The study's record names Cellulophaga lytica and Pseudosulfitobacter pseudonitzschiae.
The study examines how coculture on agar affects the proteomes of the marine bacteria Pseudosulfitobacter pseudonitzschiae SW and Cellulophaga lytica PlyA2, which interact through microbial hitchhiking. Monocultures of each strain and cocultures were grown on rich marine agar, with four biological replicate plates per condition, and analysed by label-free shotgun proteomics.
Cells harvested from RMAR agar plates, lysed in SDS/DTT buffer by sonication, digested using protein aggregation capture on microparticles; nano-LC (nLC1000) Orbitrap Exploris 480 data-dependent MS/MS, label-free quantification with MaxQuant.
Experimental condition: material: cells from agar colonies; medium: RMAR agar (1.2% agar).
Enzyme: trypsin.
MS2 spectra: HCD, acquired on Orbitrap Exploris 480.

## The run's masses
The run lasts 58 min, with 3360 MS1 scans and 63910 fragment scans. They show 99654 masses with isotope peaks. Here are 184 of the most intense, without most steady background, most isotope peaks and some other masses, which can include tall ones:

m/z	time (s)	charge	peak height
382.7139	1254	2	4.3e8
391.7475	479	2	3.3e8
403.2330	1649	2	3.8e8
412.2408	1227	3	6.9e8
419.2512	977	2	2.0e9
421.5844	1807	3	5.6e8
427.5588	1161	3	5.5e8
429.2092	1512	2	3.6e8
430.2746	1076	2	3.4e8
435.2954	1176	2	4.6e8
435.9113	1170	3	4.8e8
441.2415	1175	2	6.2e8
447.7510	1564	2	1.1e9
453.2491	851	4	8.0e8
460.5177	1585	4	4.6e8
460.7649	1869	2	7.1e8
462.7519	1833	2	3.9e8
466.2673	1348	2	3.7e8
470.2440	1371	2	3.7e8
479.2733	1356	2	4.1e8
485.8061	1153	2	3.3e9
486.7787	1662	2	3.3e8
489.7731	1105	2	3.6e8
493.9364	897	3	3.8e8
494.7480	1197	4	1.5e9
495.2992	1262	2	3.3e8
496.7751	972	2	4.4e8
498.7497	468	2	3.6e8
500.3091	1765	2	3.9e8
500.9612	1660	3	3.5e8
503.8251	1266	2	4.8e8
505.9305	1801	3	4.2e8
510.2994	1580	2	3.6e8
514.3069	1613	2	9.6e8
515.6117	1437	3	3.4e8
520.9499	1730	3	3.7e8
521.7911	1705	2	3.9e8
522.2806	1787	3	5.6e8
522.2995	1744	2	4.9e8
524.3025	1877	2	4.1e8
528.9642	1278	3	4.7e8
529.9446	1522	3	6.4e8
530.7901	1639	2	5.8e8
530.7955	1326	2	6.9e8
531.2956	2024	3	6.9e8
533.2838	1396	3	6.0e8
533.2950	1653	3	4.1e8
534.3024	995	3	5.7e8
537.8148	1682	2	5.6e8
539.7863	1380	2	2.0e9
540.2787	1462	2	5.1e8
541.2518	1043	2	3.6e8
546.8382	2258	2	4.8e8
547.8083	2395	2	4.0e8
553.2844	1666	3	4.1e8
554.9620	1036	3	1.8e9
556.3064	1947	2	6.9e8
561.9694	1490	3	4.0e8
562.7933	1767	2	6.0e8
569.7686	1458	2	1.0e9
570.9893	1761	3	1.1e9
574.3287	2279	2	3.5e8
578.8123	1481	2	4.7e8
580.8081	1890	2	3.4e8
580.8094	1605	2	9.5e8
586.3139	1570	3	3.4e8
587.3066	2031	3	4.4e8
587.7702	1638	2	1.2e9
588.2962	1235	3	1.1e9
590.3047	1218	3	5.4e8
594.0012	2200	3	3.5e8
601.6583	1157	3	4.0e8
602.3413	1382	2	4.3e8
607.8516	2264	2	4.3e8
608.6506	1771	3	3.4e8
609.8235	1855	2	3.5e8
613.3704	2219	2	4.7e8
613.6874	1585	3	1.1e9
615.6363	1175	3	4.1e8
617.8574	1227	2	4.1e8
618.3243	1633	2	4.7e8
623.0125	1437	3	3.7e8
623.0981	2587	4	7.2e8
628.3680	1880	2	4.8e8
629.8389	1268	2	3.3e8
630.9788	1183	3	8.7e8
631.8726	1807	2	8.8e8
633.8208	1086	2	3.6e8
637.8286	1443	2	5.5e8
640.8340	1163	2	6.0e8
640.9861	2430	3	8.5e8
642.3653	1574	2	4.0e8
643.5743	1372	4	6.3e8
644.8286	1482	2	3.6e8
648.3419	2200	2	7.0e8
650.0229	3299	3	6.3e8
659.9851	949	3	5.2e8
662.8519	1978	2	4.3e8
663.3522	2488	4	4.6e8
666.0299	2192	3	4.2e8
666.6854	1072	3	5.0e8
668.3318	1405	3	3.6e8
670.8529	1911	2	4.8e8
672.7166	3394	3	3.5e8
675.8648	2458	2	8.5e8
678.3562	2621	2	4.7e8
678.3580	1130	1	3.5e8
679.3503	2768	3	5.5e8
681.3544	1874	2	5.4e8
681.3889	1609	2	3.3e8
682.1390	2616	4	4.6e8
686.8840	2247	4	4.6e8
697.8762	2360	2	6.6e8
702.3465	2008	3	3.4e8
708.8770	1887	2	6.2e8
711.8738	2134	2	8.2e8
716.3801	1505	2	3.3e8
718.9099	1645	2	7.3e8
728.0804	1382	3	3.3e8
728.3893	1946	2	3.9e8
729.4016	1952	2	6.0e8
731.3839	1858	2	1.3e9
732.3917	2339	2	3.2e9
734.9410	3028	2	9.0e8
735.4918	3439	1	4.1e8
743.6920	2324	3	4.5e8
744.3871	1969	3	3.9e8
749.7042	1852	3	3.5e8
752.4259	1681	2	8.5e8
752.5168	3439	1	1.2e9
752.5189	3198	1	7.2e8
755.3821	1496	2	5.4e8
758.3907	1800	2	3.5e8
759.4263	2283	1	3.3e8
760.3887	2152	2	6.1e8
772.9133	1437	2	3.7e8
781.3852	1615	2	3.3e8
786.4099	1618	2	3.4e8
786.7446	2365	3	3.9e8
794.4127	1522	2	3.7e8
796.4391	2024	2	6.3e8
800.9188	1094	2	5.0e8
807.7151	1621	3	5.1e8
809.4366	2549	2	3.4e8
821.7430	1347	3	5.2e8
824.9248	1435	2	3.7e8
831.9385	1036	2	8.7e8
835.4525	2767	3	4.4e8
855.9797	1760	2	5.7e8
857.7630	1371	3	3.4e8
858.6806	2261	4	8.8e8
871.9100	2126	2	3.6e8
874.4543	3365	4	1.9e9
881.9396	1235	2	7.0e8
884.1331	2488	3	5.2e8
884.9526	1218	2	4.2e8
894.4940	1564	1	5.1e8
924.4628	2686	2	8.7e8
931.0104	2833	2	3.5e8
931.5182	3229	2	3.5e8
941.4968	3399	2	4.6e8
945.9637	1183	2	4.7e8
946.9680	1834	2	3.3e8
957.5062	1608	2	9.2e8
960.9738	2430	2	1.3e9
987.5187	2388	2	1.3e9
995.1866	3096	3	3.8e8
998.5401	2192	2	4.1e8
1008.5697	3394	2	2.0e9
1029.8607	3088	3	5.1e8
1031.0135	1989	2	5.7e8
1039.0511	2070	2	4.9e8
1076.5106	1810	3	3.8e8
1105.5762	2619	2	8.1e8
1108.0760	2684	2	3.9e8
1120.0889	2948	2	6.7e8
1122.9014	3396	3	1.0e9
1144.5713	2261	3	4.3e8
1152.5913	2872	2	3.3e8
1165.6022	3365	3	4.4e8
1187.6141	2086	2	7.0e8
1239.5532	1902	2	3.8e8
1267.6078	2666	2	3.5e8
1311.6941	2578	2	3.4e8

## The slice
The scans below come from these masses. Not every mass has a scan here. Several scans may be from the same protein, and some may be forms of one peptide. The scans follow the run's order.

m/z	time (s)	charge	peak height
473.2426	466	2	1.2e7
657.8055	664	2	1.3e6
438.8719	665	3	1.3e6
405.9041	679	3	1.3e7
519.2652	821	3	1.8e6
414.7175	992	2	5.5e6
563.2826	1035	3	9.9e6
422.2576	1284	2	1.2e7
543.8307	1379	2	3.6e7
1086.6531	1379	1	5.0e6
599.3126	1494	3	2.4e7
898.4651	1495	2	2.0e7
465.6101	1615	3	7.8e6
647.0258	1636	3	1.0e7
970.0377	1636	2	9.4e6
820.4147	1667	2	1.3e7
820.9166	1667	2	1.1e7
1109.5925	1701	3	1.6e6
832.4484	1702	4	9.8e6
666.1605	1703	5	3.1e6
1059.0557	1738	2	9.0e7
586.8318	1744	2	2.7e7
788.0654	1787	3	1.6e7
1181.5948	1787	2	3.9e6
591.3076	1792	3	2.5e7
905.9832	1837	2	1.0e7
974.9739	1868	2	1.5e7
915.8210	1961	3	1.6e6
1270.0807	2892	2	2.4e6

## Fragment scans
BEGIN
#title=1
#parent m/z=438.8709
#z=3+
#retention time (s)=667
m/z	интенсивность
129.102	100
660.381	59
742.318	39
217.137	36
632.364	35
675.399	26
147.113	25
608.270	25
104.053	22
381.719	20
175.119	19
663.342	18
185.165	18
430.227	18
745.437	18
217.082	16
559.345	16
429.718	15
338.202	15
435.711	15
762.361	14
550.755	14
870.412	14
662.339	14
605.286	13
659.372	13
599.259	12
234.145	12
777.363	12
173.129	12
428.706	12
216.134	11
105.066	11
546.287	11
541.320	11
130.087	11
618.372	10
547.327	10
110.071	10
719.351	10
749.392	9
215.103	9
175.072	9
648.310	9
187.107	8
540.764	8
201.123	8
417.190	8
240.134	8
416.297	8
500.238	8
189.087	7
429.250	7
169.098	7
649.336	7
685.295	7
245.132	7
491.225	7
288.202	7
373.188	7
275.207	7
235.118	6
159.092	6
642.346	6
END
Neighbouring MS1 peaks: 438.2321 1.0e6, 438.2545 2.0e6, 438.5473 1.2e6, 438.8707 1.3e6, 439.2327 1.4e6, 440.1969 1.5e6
Marked peaks: 175.119 [y1 +R], 685.295 [y5], 742.318 [y6 +G], 870.412 [y7 +K], 435.711 [y7++], 550.755 [y9++ +TE], 608.270 [y10++ +D], 215.103 [b2 +VD], 417.190 [y3-H2O], 491.225 [y8-H2O++], 599.259 [y10-H2O++], 187.107 [a2], 104.053 [imm(M)]
Ranked matches: {"VDTEKGSYMER": "very strong, 99%"}

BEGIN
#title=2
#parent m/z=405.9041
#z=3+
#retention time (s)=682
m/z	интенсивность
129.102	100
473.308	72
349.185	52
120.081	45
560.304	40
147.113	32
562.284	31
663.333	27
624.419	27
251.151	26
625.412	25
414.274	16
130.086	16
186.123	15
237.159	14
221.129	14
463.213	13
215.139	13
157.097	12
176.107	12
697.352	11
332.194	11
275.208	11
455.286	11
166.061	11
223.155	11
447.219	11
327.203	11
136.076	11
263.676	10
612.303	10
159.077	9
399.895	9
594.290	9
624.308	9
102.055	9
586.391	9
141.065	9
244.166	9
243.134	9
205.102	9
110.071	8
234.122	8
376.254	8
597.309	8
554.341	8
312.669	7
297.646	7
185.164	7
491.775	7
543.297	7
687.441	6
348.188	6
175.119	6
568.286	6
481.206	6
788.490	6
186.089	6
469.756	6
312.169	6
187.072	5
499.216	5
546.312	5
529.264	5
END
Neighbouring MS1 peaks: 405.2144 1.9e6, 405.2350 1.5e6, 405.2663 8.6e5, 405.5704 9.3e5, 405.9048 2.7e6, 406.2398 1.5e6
Marked peaks: none made
Ranked matches: not identified

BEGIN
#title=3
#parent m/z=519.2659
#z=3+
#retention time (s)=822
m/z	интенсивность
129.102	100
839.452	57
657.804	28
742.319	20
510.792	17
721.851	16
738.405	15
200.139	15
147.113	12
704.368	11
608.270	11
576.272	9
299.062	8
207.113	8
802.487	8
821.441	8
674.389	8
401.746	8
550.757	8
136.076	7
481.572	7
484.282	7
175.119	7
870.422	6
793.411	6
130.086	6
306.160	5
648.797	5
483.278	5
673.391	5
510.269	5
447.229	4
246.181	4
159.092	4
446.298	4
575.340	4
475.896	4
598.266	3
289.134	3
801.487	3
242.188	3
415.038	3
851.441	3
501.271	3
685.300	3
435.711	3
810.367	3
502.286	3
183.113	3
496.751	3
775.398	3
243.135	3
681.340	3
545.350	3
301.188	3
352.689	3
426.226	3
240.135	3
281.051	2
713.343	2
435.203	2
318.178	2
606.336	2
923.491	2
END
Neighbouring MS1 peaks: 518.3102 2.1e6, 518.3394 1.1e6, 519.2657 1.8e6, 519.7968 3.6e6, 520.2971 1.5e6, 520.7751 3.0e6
Compared with scan 1, this peptide measures about 241.18 Da heavier. Shared peaks include that scan's y1, y5, y6, y7, y7++, y9++ and y10++.
Marked peaks: 175.119 [y1 +R], 435.203 [y3 +ME], 598.266 [y4 +Y], 685.300 [y5 +S], 742.319 [y6 +G], 870.422 [y7 +K], 435.711 [y7++], 550.757 [y9++ +TE], 608.270 [y10++ +D], 657.804 [y11++ +V], 721.851 [y12++ +K], 481.572 [y12+++], 242.188 [b2 +IK], 648.797 [y11-H2O++], 713.343 [y12-NH3++], 136.076 [imm(Y)]
Ranked matches: {"IKVDTEKGSYMER": "strong, 95%"}
Probably co-isolated: AKTYESIVK (2+), giving 147.113 [y1], 200.139 [b2], 246.181 [y2], 301.188 [b3], 446.298 [y4], 575.340 [y5], 738.405 [y6], 793.411 [b7], 839.452 [y7]

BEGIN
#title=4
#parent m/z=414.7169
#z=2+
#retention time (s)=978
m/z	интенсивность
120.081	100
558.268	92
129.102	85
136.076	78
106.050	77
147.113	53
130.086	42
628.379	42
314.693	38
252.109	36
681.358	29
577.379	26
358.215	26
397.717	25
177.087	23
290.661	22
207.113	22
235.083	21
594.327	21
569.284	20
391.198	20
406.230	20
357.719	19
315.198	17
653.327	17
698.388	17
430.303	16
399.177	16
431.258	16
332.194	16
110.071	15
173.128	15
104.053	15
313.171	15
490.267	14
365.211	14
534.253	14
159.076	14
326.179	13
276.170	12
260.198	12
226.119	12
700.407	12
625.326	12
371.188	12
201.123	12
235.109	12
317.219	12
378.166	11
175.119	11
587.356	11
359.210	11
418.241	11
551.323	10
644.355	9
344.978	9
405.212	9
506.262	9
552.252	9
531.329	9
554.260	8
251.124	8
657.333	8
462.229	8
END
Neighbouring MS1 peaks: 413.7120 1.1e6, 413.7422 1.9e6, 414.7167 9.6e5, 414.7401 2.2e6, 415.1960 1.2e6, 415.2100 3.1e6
Marked peaks: 147.113 [y1 +K], 332.194 [y3 +GQ], 431.258 [y4 +V], 594.327 [y5 +Y], 681.358 [y6 +S], 235.109 [b2 +FS], 554.260 [b5 +YVG], 129.102 [y1-H2O], 130.086 [y1-NH3], 207.113 [a2], 120.081 [imm(F)], 136.076 [imm(Y)]
Ranked matches: {"FSYVGQK": "strong, 90%"}
Probably co-isolated: NHFIGIK (2+), giving 252.109 [b2], 260.198 [y2], 317.219 [y3], 399.177 [b3], 430.303 [y4], 569.284 [b5]

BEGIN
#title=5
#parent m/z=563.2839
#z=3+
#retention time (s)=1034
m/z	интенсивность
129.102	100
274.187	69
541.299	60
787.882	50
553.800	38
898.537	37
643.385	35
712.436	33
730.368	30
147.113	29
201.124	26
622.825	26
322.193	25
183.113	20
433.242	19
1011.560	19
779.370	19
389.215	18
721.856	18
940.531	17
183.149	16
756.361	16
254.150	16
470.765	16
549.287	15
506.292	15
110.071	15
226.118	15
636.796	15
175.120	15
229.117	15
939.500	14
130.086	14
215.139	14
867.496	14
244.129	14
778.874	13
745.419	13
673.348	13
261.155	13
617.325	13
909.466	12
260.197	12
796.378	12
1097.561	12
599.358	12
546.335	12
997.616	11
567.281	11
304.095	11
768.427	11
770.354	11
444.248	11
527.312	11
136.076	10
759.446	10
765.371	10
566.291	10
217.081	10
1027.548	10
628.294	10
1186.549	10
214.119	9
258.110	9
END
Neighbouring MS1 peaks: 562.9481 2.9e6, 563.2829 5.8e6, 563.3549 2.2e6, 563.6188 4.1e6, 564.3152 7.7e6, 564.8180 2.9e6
Marked peaks: 175.120 [y1 +R], 274.187 [y2 +V], 389.215 [y3 +D], 617.325 [y5 +ID], 745.419 [y6 +K], 939.500 [y8 +GH], 1097.561 [y10 +SA], 549.287 [y10++], 622.825 [y11++ +F], 673.348 [y12++ +T], 730.368 [y13++ +N], 787.882 [y14++ +D], 229.117 [b2 +ID], 721.856 [y13-NH3++], 778.874 [y14-H2O++], 779.370 [y14-NH3++], 201.124 [a2], 110.071 [imm(H)]
Ranked matches: {"IDNTFSAGHKIDDVR": "very strong, 99%"}

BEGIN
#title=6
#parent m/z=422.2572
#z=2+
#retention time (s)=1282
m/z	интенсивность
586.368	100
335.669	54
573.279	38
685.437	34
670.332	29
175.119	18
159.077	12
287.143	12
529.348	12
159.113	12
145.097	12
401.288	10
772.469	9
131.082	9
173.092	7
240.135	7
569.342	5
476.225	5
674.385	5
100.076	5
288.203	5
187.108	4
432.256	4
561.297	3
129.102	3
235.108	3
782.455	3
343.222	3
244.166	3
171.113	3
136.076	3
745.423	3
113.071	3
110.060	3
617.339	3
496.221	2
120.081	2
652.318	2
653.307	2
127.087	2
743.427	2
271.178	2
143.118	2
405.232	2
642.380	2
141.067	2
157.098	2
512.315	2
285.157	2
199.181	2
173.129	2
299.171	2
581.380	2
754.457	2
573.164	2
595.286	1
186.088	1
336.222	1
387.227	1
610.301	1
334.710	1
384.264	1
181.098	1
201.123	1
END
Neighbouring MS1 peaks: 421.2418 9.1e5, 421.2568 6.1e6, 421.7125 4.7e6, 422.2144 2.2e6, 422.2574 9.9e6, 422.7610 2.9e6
Marked peaks: 175.119 [y1 +R], 288.203 [y2 +L], 401.288 [y3 +I], 529.348 [y4 +Q], 586.368 [y5 +G], 685.437 [y6 +V], 343.222 [y6++], 772.469 [y7 +S], 159.077 [b2 +AS], 271.178 [y2-NH3], 384.264 [y3-NH3], 512.315 [y4-NH3], 569.342 [y5-NH3], 334.710 [y6-NH3++], 754.457 [y7-H2O], 141.067 [b2-H2O], 240.135 [b3-H2O], 131.082 [a2], 129.102 [int(VG-CO)], 157.098 [int(VG)], 159.113 [int(SV-CO)], 186.088 [int(GQ)], 187.108 [int(SV)], 285.157 [int(VGQ)], 299.171 [int(GQI)]
Ranked matches: {"ASVGQILR": "very strong, 99%"}

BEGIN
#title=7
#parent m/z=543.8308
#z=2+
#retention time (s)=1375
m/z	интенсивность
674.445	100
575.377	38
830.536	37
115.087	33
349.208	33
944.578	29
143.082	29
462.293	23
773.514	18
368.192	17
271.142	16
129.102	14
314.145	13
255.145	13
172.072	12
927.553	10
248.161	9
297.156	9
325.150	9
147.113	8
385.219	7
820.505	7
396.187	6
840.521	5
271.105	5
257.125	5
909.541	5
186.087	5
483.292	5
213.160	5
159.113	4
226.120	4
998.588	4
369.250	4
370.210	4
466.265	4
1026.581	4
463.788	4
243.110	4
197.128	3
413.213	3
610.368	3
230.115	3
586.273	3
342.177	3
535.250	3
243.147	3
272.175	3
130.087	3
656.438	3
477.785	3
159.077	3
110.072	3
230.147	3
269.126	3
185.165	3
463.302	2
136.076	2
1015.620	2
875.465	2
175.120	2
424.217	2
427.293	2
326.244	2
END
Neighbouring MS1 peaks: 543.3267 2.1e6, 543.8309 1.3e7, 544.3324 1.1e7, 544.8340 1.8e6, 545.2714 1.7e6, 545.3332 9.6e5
Marked peaks: 147.113 [y1 +K], 248.161 [y2 +T], 349.208 [y3 +T], 462.293 [y4 +I], 575.377 [y5 +L], 674.445 [y6 +V], 773.514 [y7 +V], 830.536 [y8 +G], 944.578 [y9 +N], 1015.620 [y10 +A], 143.082 [b2 +AA], 257.125 [b3 +N], 314.145 [b4 +G], 413.213 [b5 +V], 129.102 [y1-H2O], 130.087 [y1-NH3], 230.147 [y2-H2O], 656.438 [y6-H2O], 927.553 [y9-NH3], 463.788 [y9-H2O++], 998.588 [y10-NH3], 396.187 [b5-NH3], 115.087 [a2], 385.219 [a5], 172.072 [int(NG)], 185.165 [int(VL-CO)], 186.087 [int(AN)], 213.160 [int(VL)], 243.110 [int(ANG)], 271.142 [int(NGV)], 326.244 [int(VLI)], 342.177 [int(ANGV)], 369.250 [int(GVVL)], 370.210 [int(NGVV)], 427.293 [int(VLIT)]
Ranked matches: {"AANGVVLITTK": "strong, 95%", "AANGVVIITTK": "very weak, 5%"}
The I/L forms fit the peaks equally well.

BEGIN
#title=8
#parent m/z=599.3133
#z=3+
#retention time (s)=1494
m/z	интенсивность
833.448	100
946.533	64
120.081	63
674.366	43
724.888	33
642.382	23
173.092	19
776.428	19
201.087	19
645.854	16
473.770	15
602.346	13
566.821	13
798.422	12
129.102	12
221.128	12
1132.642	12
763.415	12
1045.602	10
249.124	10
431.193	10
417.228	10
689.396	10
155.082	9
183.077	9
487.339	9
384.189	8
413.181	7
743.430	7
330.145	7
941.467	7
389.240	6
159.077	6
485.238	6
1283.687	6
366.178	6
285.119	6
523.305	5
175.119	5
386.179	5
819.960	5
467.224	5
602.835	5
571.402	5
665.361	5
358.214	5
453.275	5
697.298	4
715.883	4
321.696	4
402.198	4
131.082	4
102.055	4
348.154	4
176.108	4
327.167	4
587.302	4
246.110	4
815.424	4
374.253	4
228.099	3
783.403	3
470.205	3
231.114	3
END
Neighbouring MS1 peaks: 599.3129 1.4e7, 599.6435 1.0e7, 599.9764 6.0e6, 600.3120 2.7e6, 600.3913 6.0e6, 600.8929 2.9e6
Marked peaks: 175.119 [y1 +R], 374.253 [y3 +AK], 487.339 [y4 +L], 689.396 [y6 +SD], 776.428 [y7 +S], 833.448 [y8 +G], 417.228 [y8++], 946.533 [y9 +I], 473.770 [y9++], 1045.602 [y10 +V], 523.305 [y10++], 1132.642 [y11 +S], 566.821 [y11++], 645.854 [y13++ +SA], 674.366 [y14++ +G], 724.888 [y15++ +T], 798.422 [y16++ +F], 201.087 [b2 +EA], 348.154 [b3 +F], 665.361 [y14-H2O++], 715.883 [y15-H2O++], 183.077 [b2-H2O], 330.145 [b3-H2O], 431.193 [b4-H2O], 102.055 [a1], 173.092 [a2], 221.128 [int(FT-CO)], 228.099 [int(TGS-H2O)], 231.114 [int(FT-H2O)], 246.110 [int(TGS)], 249.124 [int(FT)], 120.081 [imm(F)]
Ranked matches: {"EAFTGSASVIGSSDLAKR": "very strong, 99%"}
Probably co-isolated: GTIGGKPSENLTPLDAVK (3+), giving 159.077 [b2], 642.382 [y6], 743.430 [y7], 941.467 [b10], 1283.687 [y12]

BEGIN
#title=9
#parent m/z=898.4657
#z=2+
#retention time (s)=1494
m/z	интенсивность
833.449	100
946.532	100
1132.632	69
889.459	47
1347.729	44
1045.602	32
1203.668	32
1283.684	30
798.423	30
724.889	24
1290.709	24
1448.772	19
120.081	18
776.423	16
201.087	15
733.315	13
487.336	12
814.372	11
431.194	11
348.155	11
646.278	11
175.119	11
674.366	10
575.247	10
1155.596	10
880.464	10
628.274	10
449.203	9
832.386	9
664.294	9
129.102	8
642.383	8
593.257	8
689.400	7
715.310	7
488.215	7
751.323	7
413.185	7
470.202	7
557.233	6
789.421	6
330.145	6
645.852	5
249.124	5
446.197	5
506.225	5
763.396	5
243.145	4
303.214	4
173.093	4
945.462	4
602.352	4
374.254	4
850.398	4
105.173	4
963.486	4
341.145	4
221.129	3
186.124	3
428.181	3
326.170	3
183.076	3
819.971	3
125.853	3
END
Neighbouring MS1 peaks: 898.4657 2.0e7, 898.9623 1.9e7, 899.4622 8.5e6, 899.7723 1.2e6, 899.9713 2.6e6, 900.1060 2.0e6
The same neutral mass as scan 8, at another charge and at about the same time. Recurring here: that scan's y8, y9, y10, y11, y13++, y14++, y15++ and y16++.
Marked peaks: 175.119 [y1 +R], 303.214 [y2 +K], 374.254 [y3 +A], 487.336 [y4 +L], 689.400 [y6 +SD], 776.423 [y7 +S], 833.449 [y8 +G], 946.532 [y9 +I], 1045.602 [y10 +V], 1132.632 [y11 +S], 1203.668 [y12 +A], 1290.709 [y13 +S], 645.852 [y13++], 1347.729 [y14 +G], 674.366 [y14++], 1448.772 [y15 +T], 724.889 [y15++], 798.423 [y16++ +F], 201.087 [b2 +EA], 348.155 [b3 +F], 449.203 [b4 +T], 506.225 [b5 +G], 593.257 [b6 +S], 664.294 [b7 +A], 751.323 [b8 +S], 850.398 [b9 +V], 963.486 [b10 +I], 789.421 [y16-H2O++], 183.076 [b2-H2O], 330.145 [b3-H2O], 431.194 [b4-H2O], 488.215 [b5-H2O], 575.247 [b6-H2O], 646.278 [b7-H2O], 733.315 [b8-H2O], 832.386 [b9-H2O], 945.462 [b10-H2O], 173.093 [a2], 889.459 [p-H2O++], 221.129 [int(FT-CO)], 249.124 [int(FT)], 120.081 [imm(F)]
Ranked matches: {"EAFTGSASVIGSSDLAKR": "very strong, 99%"}

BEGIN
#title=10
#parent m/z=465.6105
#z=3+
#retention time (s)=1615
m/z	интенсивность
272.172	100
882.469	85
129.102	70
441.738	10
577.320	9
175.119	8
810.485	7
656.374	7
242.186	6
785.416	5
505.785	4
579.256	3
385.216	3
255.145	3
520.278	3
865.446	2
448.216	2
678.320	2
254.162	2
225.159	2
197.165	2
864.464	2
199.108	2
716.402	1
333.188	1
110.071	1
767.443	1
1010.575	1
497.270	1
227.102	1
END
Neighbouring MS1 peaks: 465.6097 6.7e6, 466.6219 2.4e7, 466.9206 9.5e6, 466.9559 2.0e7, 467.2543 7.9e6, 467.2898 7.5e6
Marked peaks: none made
Ranked matches: unidentified

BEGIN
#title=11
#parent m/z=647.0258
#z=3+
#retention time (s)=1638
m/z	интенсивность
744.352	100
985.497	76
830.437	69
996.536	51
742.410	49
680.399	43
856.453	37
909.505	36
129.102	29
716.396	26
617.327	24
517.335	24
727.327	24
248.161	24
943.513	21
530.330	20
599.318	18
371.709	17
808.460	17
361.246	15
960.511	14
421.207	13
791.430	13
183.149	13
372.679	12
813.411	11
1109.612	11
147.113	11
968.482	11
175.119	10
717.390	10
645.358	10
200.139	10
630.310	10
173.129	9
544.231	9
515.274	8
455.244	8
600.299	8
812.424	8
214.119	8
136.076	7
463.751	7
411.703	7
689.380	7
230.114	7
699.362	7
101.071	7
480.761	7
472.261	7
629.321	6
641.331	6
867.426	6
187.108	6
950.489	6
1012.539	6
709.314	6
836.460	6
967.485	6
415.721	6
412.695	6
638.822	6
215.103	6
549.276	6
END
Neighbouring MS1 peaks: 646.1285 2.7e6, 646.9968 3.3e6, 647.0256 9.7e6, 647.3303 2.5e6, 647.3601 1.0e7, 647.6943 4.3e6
Marked peaks: 147.113 [y1 +K], 248.161 [y2 +T], 361.246 [y3 +I], 517.335 [y5 +GV], 680.399 [y6 +Y], 808.460 [y7 +Q], 909.505 [y8 +T], 996.536 [y9 +S], 1109.612 [y10 +L], 617.327 [b6], 716.396 [b7 +V], 830.437 [b8 +N], 415.721 [b8++], 943.513 [b9 +L], 472.261 [b9++], 129.102 [y1-H2O], 791.430 [y7-NH3], 599.318 [b6-H2O], 600.299 [b6-NH3], 699.362 [b7-NH3], 812.424 [b8-H2O], 813.411 [b8-NH3], 463.751 [b9-NH3++], 1012.539 [b10-H2O], 187.108 [int(SV)], 214.119 [int(VN)], 230.114 [int(TQ)], 101.071 [imm(Q)], 136.076 [imm(Y)]
Ranked matches: {"KNSSLSVNLSTQYGVITK": "very strong, 99%"}

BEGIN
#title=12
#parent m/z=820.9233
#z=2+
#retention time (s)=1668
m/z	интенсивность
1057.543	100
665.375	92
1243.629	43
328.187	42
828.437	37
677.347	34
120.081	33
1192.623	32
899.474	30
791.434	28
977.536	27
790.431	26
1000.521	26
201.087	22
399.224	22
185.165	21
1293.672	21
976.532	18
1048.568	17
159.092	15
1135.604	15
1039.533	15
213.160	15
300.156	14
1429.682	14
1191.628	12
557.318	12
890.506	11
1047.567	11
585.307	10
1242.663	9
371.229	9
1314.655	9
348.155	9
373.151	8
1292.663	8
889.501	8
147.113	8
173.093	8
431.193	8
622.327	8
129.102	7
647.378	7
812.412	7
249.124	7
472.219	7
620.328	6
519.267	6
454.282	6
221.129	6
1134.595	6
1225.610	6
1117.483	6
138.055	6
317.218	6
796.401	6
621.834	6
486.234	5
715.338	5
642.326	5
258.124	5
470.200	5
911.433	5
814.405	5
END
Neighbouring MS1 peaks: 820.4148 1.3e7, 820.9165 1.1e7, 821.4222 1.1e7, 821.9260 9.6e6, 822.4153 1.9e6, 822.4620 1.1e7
Marked peaks: 147.113 [y1 +K], 620.328 [y6], 677.347 [y7 +G], 790.431 [y8 +I], 889.501 [y9 +V], 976.532 [y10 +S], 1047.567 [y11 +A], 1134.595 [y12 +S], 1191.628 [y13 +G], 1292.663 [y14 +T], 201.087 [b2 +EA], 348.155 [b3 +F], 129.102 [y1-H2O], 431.193 [b4-H2O], 173.093 [a2], 300.156 [int(DLA)], 371.229 [int(ASVI)], 120.081 [imm(F)], 791.434 [y8 isotope], 890.506 [y9 isotope], 977.536 [y10 isotope], 1048.568 [y11 isotope], 1135.604 [y12 isotope], 1192.623 [y13 isotope], 1293.672 [y14 isotope]
Ranked matches: {"EAFTGSASVIGSSDLAK via the M+1 peak": "strong, 90%"}

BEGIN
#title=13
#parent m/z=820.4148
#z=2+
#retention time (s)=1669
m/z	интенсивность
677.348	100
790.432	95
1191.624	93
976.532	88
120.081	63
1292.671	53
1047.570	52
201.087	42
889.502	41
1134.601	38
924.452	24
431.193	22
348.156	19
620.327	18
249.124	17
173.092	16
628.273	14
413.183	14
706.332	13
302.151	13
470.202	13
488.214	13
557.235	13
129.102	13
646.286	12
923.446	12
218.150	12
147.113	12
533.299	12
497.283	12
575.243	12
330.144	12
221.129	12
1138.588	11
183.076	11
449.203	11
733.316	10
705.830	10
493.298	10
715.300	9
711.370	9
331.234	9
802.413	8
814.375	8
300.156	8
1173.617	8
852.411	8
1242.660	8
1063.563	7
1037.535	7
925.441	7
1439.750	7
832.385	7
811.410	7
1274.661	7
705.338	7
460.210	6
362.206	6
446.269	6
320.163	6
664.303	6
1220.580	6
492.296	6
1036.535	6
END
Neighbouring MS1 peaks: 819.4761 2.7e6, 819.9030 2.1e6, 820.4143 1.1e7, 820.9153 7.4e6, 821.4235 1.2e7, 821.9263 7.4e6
Compared with scan 9, this peptide measures about 156.10 Da lighter. The peaks in common include that scan's b2, b3 and b4. Moved by the same mass: that scan's y2 to 147.113 (y1 here), y3 to 218.150 (y2 here), y4 to 331.234 (y3 here), y6 to 533.299 (y5 here), y7 to 620.327 (y6 here).
Marked peaks: 147.113 [y1 +K], 218.150 [y2 +A], 331.234 [y3 +L], 533.299 [y5 +SD], 620.327 [y6 +S], 677.348 [y7 +G], 790.432 [y8 +I], 889.502 [y9 +V], 976.532 [y10 +S], 1047.570 [y11 +A], 1134.601 [y12 +S], 1191.624 [y13 +G], 1292.671 [y14 +T], 1439.750 [y15 +F], 201.087 [b2 +EA], 348.156 [b3 +F], 449.203 [b4 +T], 129.102 [y1-H2O], 1173.617 [y13-H2O], 1274.661 [y14-H2O], 711.370 [y15-H2O++], 183.076 [b2-H2O], 330.144 [b3-H2O], 431.193 [b4-H2O], 488.214 [b5-H2O], 575.243 [b6-H2O], 646.286 [b7-H2O], 733.316 [b8-H2O], 832.385 [b9-H2O], 173.092 [a2], 320.163 [a3], 811.410 [p-H2O++], 221.129 [int(FT-CO)], 249.124 [int(FT)], 300.156 [int(DLA)], 120.081 [imm(F)]
Ranked matches: {"EAFTGSASVIGSSDLAK": "very strong, 99%"}

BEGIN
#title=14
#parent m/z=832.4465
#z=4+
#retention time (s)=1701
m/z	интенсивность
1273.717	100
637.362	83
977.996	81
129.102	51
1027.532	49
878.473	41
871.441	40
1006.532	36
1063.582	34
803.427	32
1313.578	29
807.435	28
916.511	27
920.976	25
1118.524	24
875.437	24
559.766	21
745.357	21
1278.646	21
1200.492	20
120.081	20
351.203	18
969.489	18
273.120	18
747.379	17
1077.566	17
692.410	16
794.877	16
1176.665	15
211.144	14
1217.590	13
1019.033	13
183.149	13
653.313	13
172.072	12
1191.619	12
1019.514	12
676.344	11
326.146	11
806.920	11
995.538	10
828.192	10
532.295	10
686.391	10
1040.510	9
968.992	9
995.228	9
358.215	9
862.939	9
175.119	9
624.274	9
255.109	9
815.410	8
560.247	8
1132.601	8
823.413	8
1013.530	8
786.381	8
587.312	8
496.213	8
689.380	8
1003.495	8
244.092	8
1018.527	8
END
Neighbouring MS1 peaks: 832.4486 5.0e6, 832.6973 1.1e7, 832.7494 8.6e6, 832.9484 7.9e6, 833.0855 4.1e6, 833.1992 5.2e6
Marked peaks: 689.380 [y6], 803.427 [y7 +N], 916.511 [y8 +I], 1063.582 [y9 +F], 532.295 [y9++], 1176.665 [y10 +L], 1273.717 [y11 +P], 637.362 [y11++], 172.072 [b2 +GN], 273.120 [b3 +T], 806.920 [b17++], 871.441 [b18++ +E], 920.976 [b19++ +V], 977.996 [b20++ +N], 1132.601 [b23++ +VPL], 129.102 [y1-H2O], 255.109 [b3-H2O], 326.146 [b4-H2O], 968.992 [b20-H2O++], 969.489 [b20-NH3++], 1018.527 [b21-H2O++], 828.192 [p-NH3++++], 183.149 [int(PL-CO)], 211.144 [int(PL)], 244.092 [int(NE)], 358.215 [int(PLF)], 120.081 [imm(F)], 1019.033 [b21-H2O++ isotope]
Ranked matches: {"GNTATNATKPAKVETGAEVNVPLFINEGDKIK": "strong, 90%"}
Probably co-isolated: LRYDQAQQDVSNAQADYQIIR (3+), giving 175.119 [y1], 676.344 [b5], 692.410 [y5], 747.379 [b6], 807.435 [y6], 875.437 [b7], 878.473 [y7], 1003.495 [b8], 1006.532 [y8], 1077.566 [y9], 1118.524 [b9], 1191.619 [y10], 1217.590 [b10], 1278.646 [y11]

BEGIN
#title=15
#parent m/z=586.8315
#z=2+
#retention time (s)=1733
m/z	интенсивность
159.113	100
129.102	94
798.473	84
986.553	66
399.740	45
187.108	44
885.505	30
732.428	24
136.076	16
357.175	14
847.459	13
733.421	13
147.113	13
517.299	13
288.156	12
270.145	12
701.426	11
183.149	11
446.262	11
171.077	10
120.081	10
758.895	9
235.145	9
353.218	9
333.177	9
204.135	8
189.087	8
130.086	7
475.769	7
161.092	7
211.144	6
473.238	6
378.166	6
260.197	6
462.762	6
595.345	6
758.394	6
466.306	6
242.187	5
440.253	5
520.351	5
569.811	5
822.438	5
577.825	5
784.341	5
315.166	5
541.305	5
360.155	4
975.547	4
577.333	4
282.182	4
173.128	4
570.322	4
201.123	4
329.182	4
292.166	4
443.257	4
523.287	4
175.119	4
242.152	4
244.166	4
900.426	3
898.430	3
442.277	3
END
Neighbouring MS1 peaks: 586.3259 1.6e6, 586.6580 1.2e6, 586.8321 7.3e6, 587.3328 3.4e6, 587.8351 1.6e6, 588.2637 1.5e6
Marked peaks: 147.113 [y1 +K], 204.135 [y2 +G], 333.177 [y3 +E], 446.262 [y4 +I], 517.299 [y5 +A], 701.426 [y7 +IA], 798.473 [y8 +P], 399.740 [y8++], 885.505 [y9 +S], 443.257 [y9++], 986.553 [y10 +T], 187.108 [b2 +SV], 288.156 [b3 +T], 129.102 [y1-H2O], 130.086 [y1-NH3], 315.166 [y3-H2O], 570.322 [y6-H2O], 270.145 [b3-H2O], 357.175 [b4-H2O], 159.113 [a2], 577.825 [p-H2O++], 161.092 [int(TS-CO)], 171.077 [int(TS-H2O)], 173.128 [int(VT-CO)], 183.149 [int(PI-CO)], 189.087 [int(TS)], 201.123 [int(VT)], 211.144 [int(PI)], 282.182 [int(PIA)], 353.218 [int(PIAA)], 466.306 [int(PIAAI)], 595.345 [int(PIAAIE)]
Ranked matches: {"SVTSPIAAIEGK": "very strong, 99%"}

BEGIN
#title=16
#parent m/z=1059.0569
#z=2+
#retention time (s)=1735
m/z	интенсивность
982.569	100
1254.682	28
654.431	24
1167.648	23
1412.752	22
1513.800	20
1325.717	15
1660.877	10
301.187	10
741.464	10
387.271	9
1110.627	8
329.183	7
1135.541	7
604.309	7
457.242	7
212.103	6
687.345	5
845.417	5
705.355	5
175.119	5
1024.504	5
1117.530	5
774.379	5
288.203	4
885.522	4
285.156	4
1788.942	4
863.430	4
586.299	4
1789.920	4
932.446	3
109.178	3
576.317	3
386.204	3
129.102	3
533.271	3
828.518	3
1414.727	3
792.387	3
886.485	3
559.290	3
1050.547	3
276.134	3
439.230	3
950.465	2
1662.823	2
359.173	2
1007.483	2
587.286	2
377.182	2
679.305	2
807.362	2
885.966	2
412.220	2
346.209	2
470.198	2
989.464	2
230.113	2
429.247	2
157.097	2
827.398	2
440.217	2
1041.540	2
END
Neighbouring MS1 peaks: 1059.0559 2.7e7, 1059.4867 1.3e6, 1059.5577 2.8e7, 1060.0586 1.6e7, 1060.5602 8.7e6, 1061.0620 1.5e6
Marked peaks: 175.119 [y1 +R], 288.203 [y2 +I], 387.271 [y3 +V], 654.431 [y6 +PGI], 741.464 [y7 +S], 885.522 [y9 +GS], 982.569 [y10 +P], 1110.627 [y11 +Q], 1167.648 [y12 +G], 1254.682 [y13 +S], 1325.717 [y14 +A], 1412.752 [y15 +S], 1513.800 [y16 +T], 1660.877 [y17 +F], 1788.942 [y18 +Q], 230.113 [b3 +ATG], 329.183 [b4 +V], 457.242 [b5 +Q], 604.309 [b6 +F], 705.355 [b7 +T], 792.387 [b8 +S], 863.430 [b9 +A], 950.465 [b10 +S], 1007.483 [b11 +G], 1135.541 [b12 +Q], 885.966 [y18-H2O++], 212.103 [b3-H2O], 439.230 [b5-H2O], 440.217 [b5-NH3], 586.299 [b6-H2O], 587.286 [b6-NH3], 687.345 [b7-H2O], 774.379 [b8-H2O], 845.417 [b9-H2O], 932.446 [b10-H2O], 989.464 [b11-H2O], 1117.530 [b12-H2O], 301.187 [a4], 429.247 [a5], 576.317 [a6], 1050.547 [p-NH3++], 129.102 [int(GV-CO)], 157.097 [int(GV)], 276.134 [int(QF)], 285.156 [int(GVQ)], 359.173 [int(QFT-H2O)], 377.182 [int(QFT)], 386.204 [int(TGVQ)]
Ranked matches: {"ATGVQFTSASGQPGSSPGIVIR": "very strong, 99%"}

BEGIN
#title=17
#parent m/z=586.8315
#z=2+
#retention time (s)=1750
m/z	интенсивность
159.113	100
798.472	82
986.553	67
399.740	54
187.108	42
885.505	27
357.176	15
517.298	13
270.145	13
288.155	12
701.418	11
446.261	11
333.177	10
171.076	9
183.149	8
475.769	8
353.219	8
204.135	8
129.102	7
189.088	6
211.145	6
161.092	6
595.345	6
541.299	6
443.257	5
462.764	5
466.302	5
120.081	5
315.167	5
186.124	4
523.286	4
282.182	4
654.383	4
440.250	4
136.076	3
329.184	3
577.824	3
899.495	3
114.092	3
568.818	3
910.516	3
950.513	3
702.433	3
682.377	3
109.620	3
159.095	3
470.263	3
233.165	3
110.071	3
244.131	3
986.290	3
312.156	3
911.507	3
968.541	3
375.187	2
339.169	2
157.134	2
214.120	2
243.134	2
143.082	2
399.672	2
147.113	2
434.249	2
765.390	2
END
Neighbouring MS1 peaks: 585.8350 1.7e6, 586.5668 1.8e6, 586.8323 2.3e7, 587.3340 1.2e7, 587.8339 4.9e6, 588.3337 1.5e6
The same precursor as scan 15 and at about the same time. Shared peaks include scan 15's y4, y5, y7, y8, y8++, y9, y9++ and y10.
Marked peaks: 147.113 [y1 +K], 204.135 [y2 +G], 333.177 [y3 +E], 446.261 [y4 +I], 517.298 [y5 +A], 701.418 [y7 +IA], 798.472 [y8 +P], 399.740 [y8++], 885.505 [y9 +S], 443.257 [y9++], 986.553 [y10 +T], 187.108 [b2 +SV], 288.155 [b3 +T], 375.187 [b4 +S], 129.102 [y1-H2O], 186.124 [y2-H2O], 315.167 [y3-H2O], 434.249 [y9-H2O++], 968.541 [y10-H2O], 270.145 [b3-H2O], 357.176 [b4-H2O], 159.113 [a2], 577.824 [p-H2O++], 143.082 [int(AA)], 161.092 [int(TS-CO)], 171.076 [int(TS-H2O)], 183.149 [int(PI-CO)], 189.088 [int(TS)], 211.145 [int(PI)], 243.134 [int(IE)], 282.182 [int(PIA)], 353.219 [int(PIAA)], 466.302 [int(PIAAI)], 595.345 [int(PIAAIE)]
Ranked matches: {"SVTSPIAAIEGK": "very strong, 99%"}

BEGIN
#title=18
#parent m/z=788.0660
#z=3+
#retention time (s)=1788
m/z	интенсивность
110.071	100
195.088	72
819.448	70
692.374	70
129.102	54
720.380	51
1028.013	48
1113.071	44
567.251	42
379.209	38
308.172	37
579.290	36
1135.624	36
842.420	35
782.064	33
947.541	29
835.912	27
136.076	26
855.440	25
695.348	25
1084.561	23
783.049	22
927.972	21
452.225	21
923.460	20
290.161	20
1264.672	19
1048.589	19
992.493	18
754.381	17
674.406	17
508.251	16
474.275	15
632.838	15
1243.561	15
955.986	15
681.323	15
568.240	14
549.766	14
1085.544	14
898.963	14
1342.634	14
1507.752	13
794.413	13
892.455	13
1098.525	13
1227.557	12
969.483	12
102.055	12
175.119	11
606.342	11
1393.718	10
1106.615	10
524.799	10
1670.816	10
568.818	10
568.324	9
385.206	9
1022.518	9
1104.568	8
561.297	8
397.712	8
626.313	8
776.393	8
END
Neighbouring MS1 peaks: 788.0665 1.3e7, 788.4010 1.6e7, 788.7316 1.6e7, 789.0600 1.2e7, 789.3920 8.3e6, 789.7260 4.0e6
Marked peaks: 175.119 [y1 +R], 606.342 [y5], 720.380 [y6 +N], 819.448 [y7 +V], 947.541 [y8 +K], 474.275 [y8++], 1048.589 [y9 +T], 524.799 [y9++], 1135.624 [y10 +S], 1264.672 [y11 +E], 632.838 [y11++], 1393.718 [y12 +E], 1507.752 [y13 +N], 754.381 [y13++], 1670.816 [y14 +Y], 835.912 [y14++], 892.455 [y15++ +I], 927.972 [y16++ +A], 1028.013 [y18++ +AE], 1084.561 [y19++ +I], 1113.071 [y20++ +G], 195.088 [b2 +HG], 308.172 [b3 +I], 379.209 [b4 +A], 508.251 [b5 +E], 579.290 [b6 +A], 692.374 [b7 +I], 855.440 [b8 +Y], 969.483 [b9 +N], 1098.525 [b10 +E], 549.766 [b10++], 1227.557 [b11 +E], 992.493 [b18++], 290.161 [b3-H2O], 1085.544 [b20-H2O++], 782.064 [p-H2O+++], 385.206 [int(IAEA)], 102.055 [imm(E)], 110.071 [imm(H)], 136.076 [imm(Y)]
Ranked matches: {"HGIAEAIYNEESTKVNNIGFR": "very strong, 99%"}

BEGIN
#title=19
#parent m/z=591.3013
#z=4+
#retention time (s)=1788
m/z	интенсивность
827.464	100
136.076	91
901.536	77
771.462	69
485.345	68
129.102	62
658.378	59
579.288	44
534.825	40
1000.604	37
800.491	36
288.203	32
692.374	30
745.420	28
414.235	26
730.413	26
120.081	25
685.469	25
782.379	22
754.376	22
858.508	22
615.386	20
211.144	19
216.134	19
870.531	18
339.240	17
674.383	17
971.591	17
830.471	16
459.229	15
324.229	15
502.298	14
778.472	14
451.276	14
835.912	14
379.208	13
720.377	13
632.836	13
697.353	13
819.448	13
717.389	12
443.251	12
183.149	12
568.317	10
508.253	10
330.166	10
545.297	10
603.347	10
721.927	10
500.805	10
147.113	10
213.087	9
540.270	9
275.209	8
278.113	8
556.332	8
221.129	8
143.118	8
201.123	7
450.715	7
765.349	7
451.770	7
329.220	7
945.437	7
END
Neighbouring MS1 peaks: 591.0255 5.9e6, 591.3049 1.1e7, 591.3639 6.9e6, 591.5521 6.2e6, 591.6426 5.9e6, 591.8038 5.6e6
Same neutral mass as scan 18, at another charge and at about the same time. Recurring here: scan 18's b5, b6, b7, y6, y7, y11++, y13++ and y14++.
Marked peaks: 720.377 [y6], 819.448 [y7 +V], 568.317 [y10++ +STK], 632.836 [y11++ +E], 697.353 [y12++ +E], 754.376 [y13++ +N], 835.912 [y14++ +Y], 379.208 [b4], 508.253 [b5 +E], 579.288 [b6 +A], 692.374 [b7 +I], 120.081 [imm(F)], 136.076 [imm(Y)]
Ranked matches: {"HGIAEAIYNEESTKVNNIGFR": "very strong, 99%"}
Probably co-isolated: SKLSELIVTDSIPLKK (3+), giving 147.113 [y1], 216.134 [b2], 275.209 [y2], 329.220 [b3], 485.345 [y4], 658.378 [b6], 771.462 [b7], 800.491 [y7], 870.531 [b8], 901.536 [y8], 1000.604 [y9]

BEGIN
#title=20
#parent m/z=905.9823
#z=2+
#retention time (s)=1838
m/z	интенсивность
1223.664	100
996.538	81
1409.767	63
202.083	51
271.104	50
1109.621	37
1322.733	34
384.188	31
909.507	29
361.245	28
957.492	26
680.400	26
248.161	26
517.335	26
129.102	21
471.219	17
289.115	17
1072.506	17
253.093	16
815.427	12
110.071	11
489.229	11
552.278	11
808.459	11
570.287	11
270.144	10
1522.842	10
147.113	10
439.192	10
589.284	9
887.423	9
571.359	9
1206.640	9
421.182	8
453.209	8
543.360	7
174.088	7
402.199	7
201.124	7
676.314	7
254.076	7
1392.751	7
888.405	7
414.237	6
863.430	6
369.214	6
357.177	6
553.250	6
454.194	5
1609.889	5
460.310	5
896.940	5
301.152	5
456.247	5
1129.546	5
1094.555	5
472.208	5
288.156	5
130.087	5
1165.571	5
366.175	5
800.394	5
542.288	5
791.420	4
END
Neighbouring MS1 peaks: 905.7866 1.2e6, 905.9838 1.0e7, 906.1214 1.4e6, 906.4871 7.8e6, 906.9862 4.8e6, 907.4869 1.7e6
Against scan 11, the neutral mass is about 128.11 Da lighter. Recurring here: that scan's y2, y3, y5, y6, y7, y8, y9 and y10. Moved by the same mass: scan 11's b6 to 489.229 (b5 here).
Marked peaks: 147.113 [y1 +K], 248.161 [y2 +T], 361.245 [y3 +I], 460.310 [y4 +V], 517.335 [y5 +G], 680.400 [y6 +Y], 808.459 [y7 +Q], 909.507 [y8 +T], 996.538 [y9 +S], 1109.621 [y10 +L], 1223.664 [y11 +N], 1322.733 [y12 +V], 1409.767 [y13 +S], 1522.842 [y14 +L], 1609.889 [y15 +S], 202.083 [b2 +NS], 289.115 [b3 +S], 402.199 [b4 +L], 489.229 [b5 +S], 815.427 [b8 +VNL], 129.102 [y1-H2O], 130.087 [y1-NH3], 1206.640 [y11-NH3], 1392.751 [y13-NH3], 271.104 [b3-H2O], 384.188 [b4-H2O], 471.219 [b5-H2O], 472.208 [b5-NH3], 570.287 [b6-H2O], 174.088 [a2], 201.124 [int(SL)], 270.144 [int(SSL-H2O)], 288.156 [int(SSL)], 301.152 [int(SVN)], 414.237 [int(LSVN)]
Ranked matches: {"NSSLSVNLSTQYGVITK": "very strong, 99%"}

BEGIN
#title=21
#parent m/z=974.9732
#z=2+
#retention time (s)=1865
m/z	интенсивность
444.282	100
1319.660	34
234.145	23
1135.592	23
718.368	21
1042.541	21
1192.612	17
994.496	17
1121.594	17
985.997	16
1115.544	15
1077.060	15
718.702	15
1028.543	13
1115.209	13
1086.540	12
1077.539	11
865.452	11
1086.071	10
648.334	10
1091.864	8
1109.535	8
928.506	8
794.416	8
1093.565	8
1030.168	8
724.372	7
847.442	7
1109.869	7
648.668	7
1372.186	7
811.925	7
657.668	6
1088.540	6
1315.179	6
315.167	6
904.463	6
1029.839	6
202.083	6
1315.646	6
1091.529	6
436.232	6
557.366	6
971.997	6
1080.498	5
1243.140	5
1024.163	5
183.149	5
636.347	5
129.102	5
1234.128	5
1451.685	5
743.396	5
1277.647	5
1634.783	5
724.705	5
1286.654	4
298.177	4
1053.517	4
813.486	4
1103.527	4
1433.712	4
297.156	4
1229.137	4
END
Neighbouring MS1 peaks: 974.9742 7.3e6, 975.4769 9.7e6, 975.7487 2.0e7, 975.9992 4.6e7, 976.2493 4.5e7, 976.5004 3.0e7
Marked peaks: 436.232 [y3 +FNR], 636.347 [y5 +SI], 794.416 [y7 +SA], 865.452 [y8 +A], 994.496 [y9 +E], 1093.565 [y10 +V], 1319.660 [y12 +PE], 1433.712 [y13 +N], 1634.783 [y16 +GGS], 202.083 [b2 +NS], 315.167 [b3 +L], 847.442 [y8-H2O], 297.156 [b3-H2O]
Ranked matches: {"NSLGGSNPEVEASASIFNR": "very strong, 99%"}

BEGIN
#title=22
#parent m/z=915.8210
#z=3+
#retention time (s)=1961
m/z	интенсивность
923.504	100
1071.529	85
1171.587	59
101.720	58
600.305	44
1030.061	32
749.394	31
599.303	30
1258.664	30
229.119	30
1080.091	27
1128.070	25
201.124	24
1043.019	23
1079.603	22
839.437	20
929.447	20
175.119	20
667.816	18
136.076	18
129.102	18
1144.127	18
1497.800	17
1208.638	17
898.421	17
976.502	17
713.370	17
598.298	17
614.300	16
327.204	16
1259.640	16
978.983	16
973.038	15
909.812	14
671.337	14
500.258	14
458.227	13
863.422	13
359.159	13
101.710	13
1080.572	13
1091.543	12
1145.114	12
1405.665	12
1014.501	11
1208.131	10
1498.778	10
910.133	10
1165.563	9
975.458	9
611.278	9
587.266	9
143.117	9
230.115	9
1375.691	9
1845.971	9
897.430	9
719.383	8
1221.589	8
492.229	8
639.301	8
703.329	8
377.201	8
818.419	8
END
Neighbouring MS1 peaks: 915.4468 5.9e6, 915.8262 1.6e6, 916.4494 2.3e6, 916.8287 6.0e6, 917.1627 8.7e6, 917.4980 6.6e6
Marked peaks: 377.201 [y3 +TEK], 492.229 [y4 +D], 719.383 [y6 +KV], 1375.691 [y12], 818.419 [y14++ +FI], 1845.971 [y16 +PL], 923.504 [y16++], 973.038 [y17++ +V], 1030.061 [y18++ +N], 1079.603 [y19++ +V], 1144.127 [y20++ +E], 1208.131 [y22++ +GA], 1258.664 [y23++ +T], 229.119 [b2 +VE], 458.227 [b5 +TGA], 587.266 [b6 +E], 129.102 [y1-H2O], 201.124 [a2], 909.812 [p-NH3+++], 230.115 [int(TGA)], 359.159 [int(ETGA)], 1208.638 [y22++ isotope]
Ranked matches: {"VETGAEVNVPLFINEGDKIKVDTEK via the M+1 peak": "very strong, 99%"}

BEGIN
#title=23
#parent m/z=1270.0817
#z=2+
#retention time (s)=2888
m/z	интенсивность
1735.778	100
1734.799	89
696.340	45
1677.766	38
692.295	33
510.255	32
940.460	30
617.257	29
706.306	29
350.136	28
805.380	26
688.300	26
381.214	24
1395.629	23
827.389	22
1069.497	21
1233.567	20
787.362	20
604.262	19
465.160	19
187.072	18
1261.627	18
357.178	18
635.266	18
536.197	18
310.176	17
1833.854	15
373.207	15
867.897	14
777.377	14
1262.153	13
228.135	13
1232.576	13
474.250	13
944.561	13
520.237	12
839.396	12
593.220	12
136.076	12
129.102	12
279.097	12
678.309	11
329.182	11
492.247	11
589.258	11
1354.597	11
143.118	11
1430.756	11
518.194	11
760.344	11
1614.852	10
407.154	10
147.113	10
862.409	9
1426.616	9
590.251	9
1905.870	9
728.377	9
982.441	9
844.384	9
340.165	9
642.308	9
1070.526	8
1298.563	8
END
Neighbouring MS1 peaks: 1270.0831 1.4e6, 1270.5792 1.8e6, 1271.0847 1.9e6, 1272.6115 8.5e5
Marked peaks: 147.113 [y1 +K], 310.176 [y2 +Y], 381.214 [y3 +A], 510.255 [y4 +E], 696.340 [y5 +W], 827.389 [y6 +M], 940.460 [y7 +L], 1069.497 [y8 +E], 1232.576 [y9 +Y], 1395.629 [y10 +Y], 1677.766 [y13 +PGQ], 839.396 [y13++], 1734.799 [y14 +G], 867.897 [y14++], 1833.854 [y15 +V], 228.135 [b3 +GIG], 357.178 [b4 +E], 520.237 [b5 +Y], 635.266 [b6 +D], 706.306 [b7 +A], 805.380 [b8 +V], 862.409 [b9 +G], 129.102 [y1-H2O], 492.247 [y4-H2O], 617.257 [b6-H2O], 688.300 [b7-H2O], 787.362 [b8-H2O], 844.384 [b9-H2O], 143.118 [a2], 329.182 [a4], 678.309 [a7], 777.377 [a8], 187.072 [int(GE)], 279.097 [int(YD)], 340.165 [int(GPGQ)], 350.136 [int(GEY)], 465.160 [int(GEYD)], 136.076 [imm(Y)]
Ranked matches: {"GIGEYDAVGPGQYYELMWEAYK": "very strong, 99%"}

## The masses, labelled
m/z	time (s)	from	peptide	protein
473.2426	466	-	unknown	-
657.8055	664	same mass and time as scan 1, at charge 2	VDTEKGSYMER	efp
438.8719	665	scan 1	VDTEKGSYMER	efp
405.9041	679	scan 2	unknown	-
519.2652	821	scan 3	IKVDTEKGSYMER	efp
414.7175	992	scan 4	FSYVGQK	TonB-dependent receptor plug (F0RBA3)
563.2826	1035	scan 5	IDNTFSAGHKIDDVR	efp
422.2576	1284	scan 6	ASVGQILR	TonB-dependent receptor plug (F0RBA3)
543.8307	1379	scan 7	AANGVVLITTK	TonB-dependent receptor plug (F0RBA3)
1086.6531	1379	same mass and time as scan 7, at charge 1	AANGVVLITTK	TonB-dependent receptor plug (F0RBA3)
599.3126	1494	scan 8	EAFTGSASVIGSSDLAKR	TonB-dependent receptor plug (F0RBA3)
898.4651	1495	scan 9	EAFTGSASVIGSSDLAKR	TonB-dependent receptor plug (F0RBA3)
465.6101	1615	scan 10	unknown	-
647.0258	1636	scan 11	KNSSLSVNLSTQYGVITK	TonB-dependent receptor plug (F0RBA3)
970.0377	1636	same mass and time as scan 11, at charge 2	KNSSLSVNLSTQYGVITK	TonB-dependent receptor plug (F0RBA3)
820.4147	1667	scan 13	EAFTGSASVIGSSDLAK	TonB-dependent receptor plug (F0RBA3)
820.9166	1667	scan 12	EAFTGSASVIGSSDLAK via the M+1 peak	TonB-dependent receptor plug (F0RBA3)
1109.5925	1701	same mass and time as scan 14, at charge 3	GNTATNATKPAKVETGAEVNVPLFINEGDKIK	efp
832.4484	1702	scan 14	GNTATNATKPAKVETGAEVNVPLFINEGDKIK	efp
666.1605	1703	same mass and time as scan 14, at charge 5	GNTATNATKPAKVETGAEVNVPLFINEGDKIK	efp
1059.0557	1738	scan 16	ATGVQFTSASGQPGSSPGIVIR	TonB-dependent receptor plug (F0RBA3)
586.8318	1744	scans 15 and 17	SVTSPIAAIEGK	TonB-dependent receptor plug (F0RBA3)
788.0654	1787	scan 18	HGIAEAIYNEESTKVNNIGFR	TonB-dependent receptor plug (F0RBA3)
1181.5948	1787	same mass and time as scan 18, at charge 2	HGIAEAIYNEESTKVNNIGFR	TonB-dependent receptor plug (F0RBA3)
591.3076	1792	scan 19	HGIAEAIYNEESTKVNNIGFR	TonB-dependent receptor plug (F0RBA3)
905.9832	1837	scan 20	NSSLSVNLSTQYGVITK	TonB-dependent receptor plug (F0RBA3)
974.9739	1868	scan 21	NSLGGSNPEVEASASIFNR	TonB-dependent receptor plug (F0RBA3)
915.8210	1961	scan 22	VETGAEVNVPLFINEGDKIKVDTEK via the M+1 peak	efp
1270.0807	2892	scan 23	GIGEYDAVGPGQYYELMWEAYK	TonB-dependent receptor plug (F0RBA3)

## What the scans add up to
- Scans 1, 3, 5, 14 and 22: 5 peptides of Elongation factor P (efp, F0RCQ1). These scans cover residues 50-64 and 143-185 of its 188 residues.
- Scans 4, 6, 7, 8, 9, 11, 12, 13, 15, 16, 17, 18, 19, 20, 21 and 23: 12 peptides of TonB-dependent receptor plug (Celly_0671, F0RBA3). These scans cover residues 66-80, 117-168, 220-230, 234-292 and 466-486 of its 1045 residues.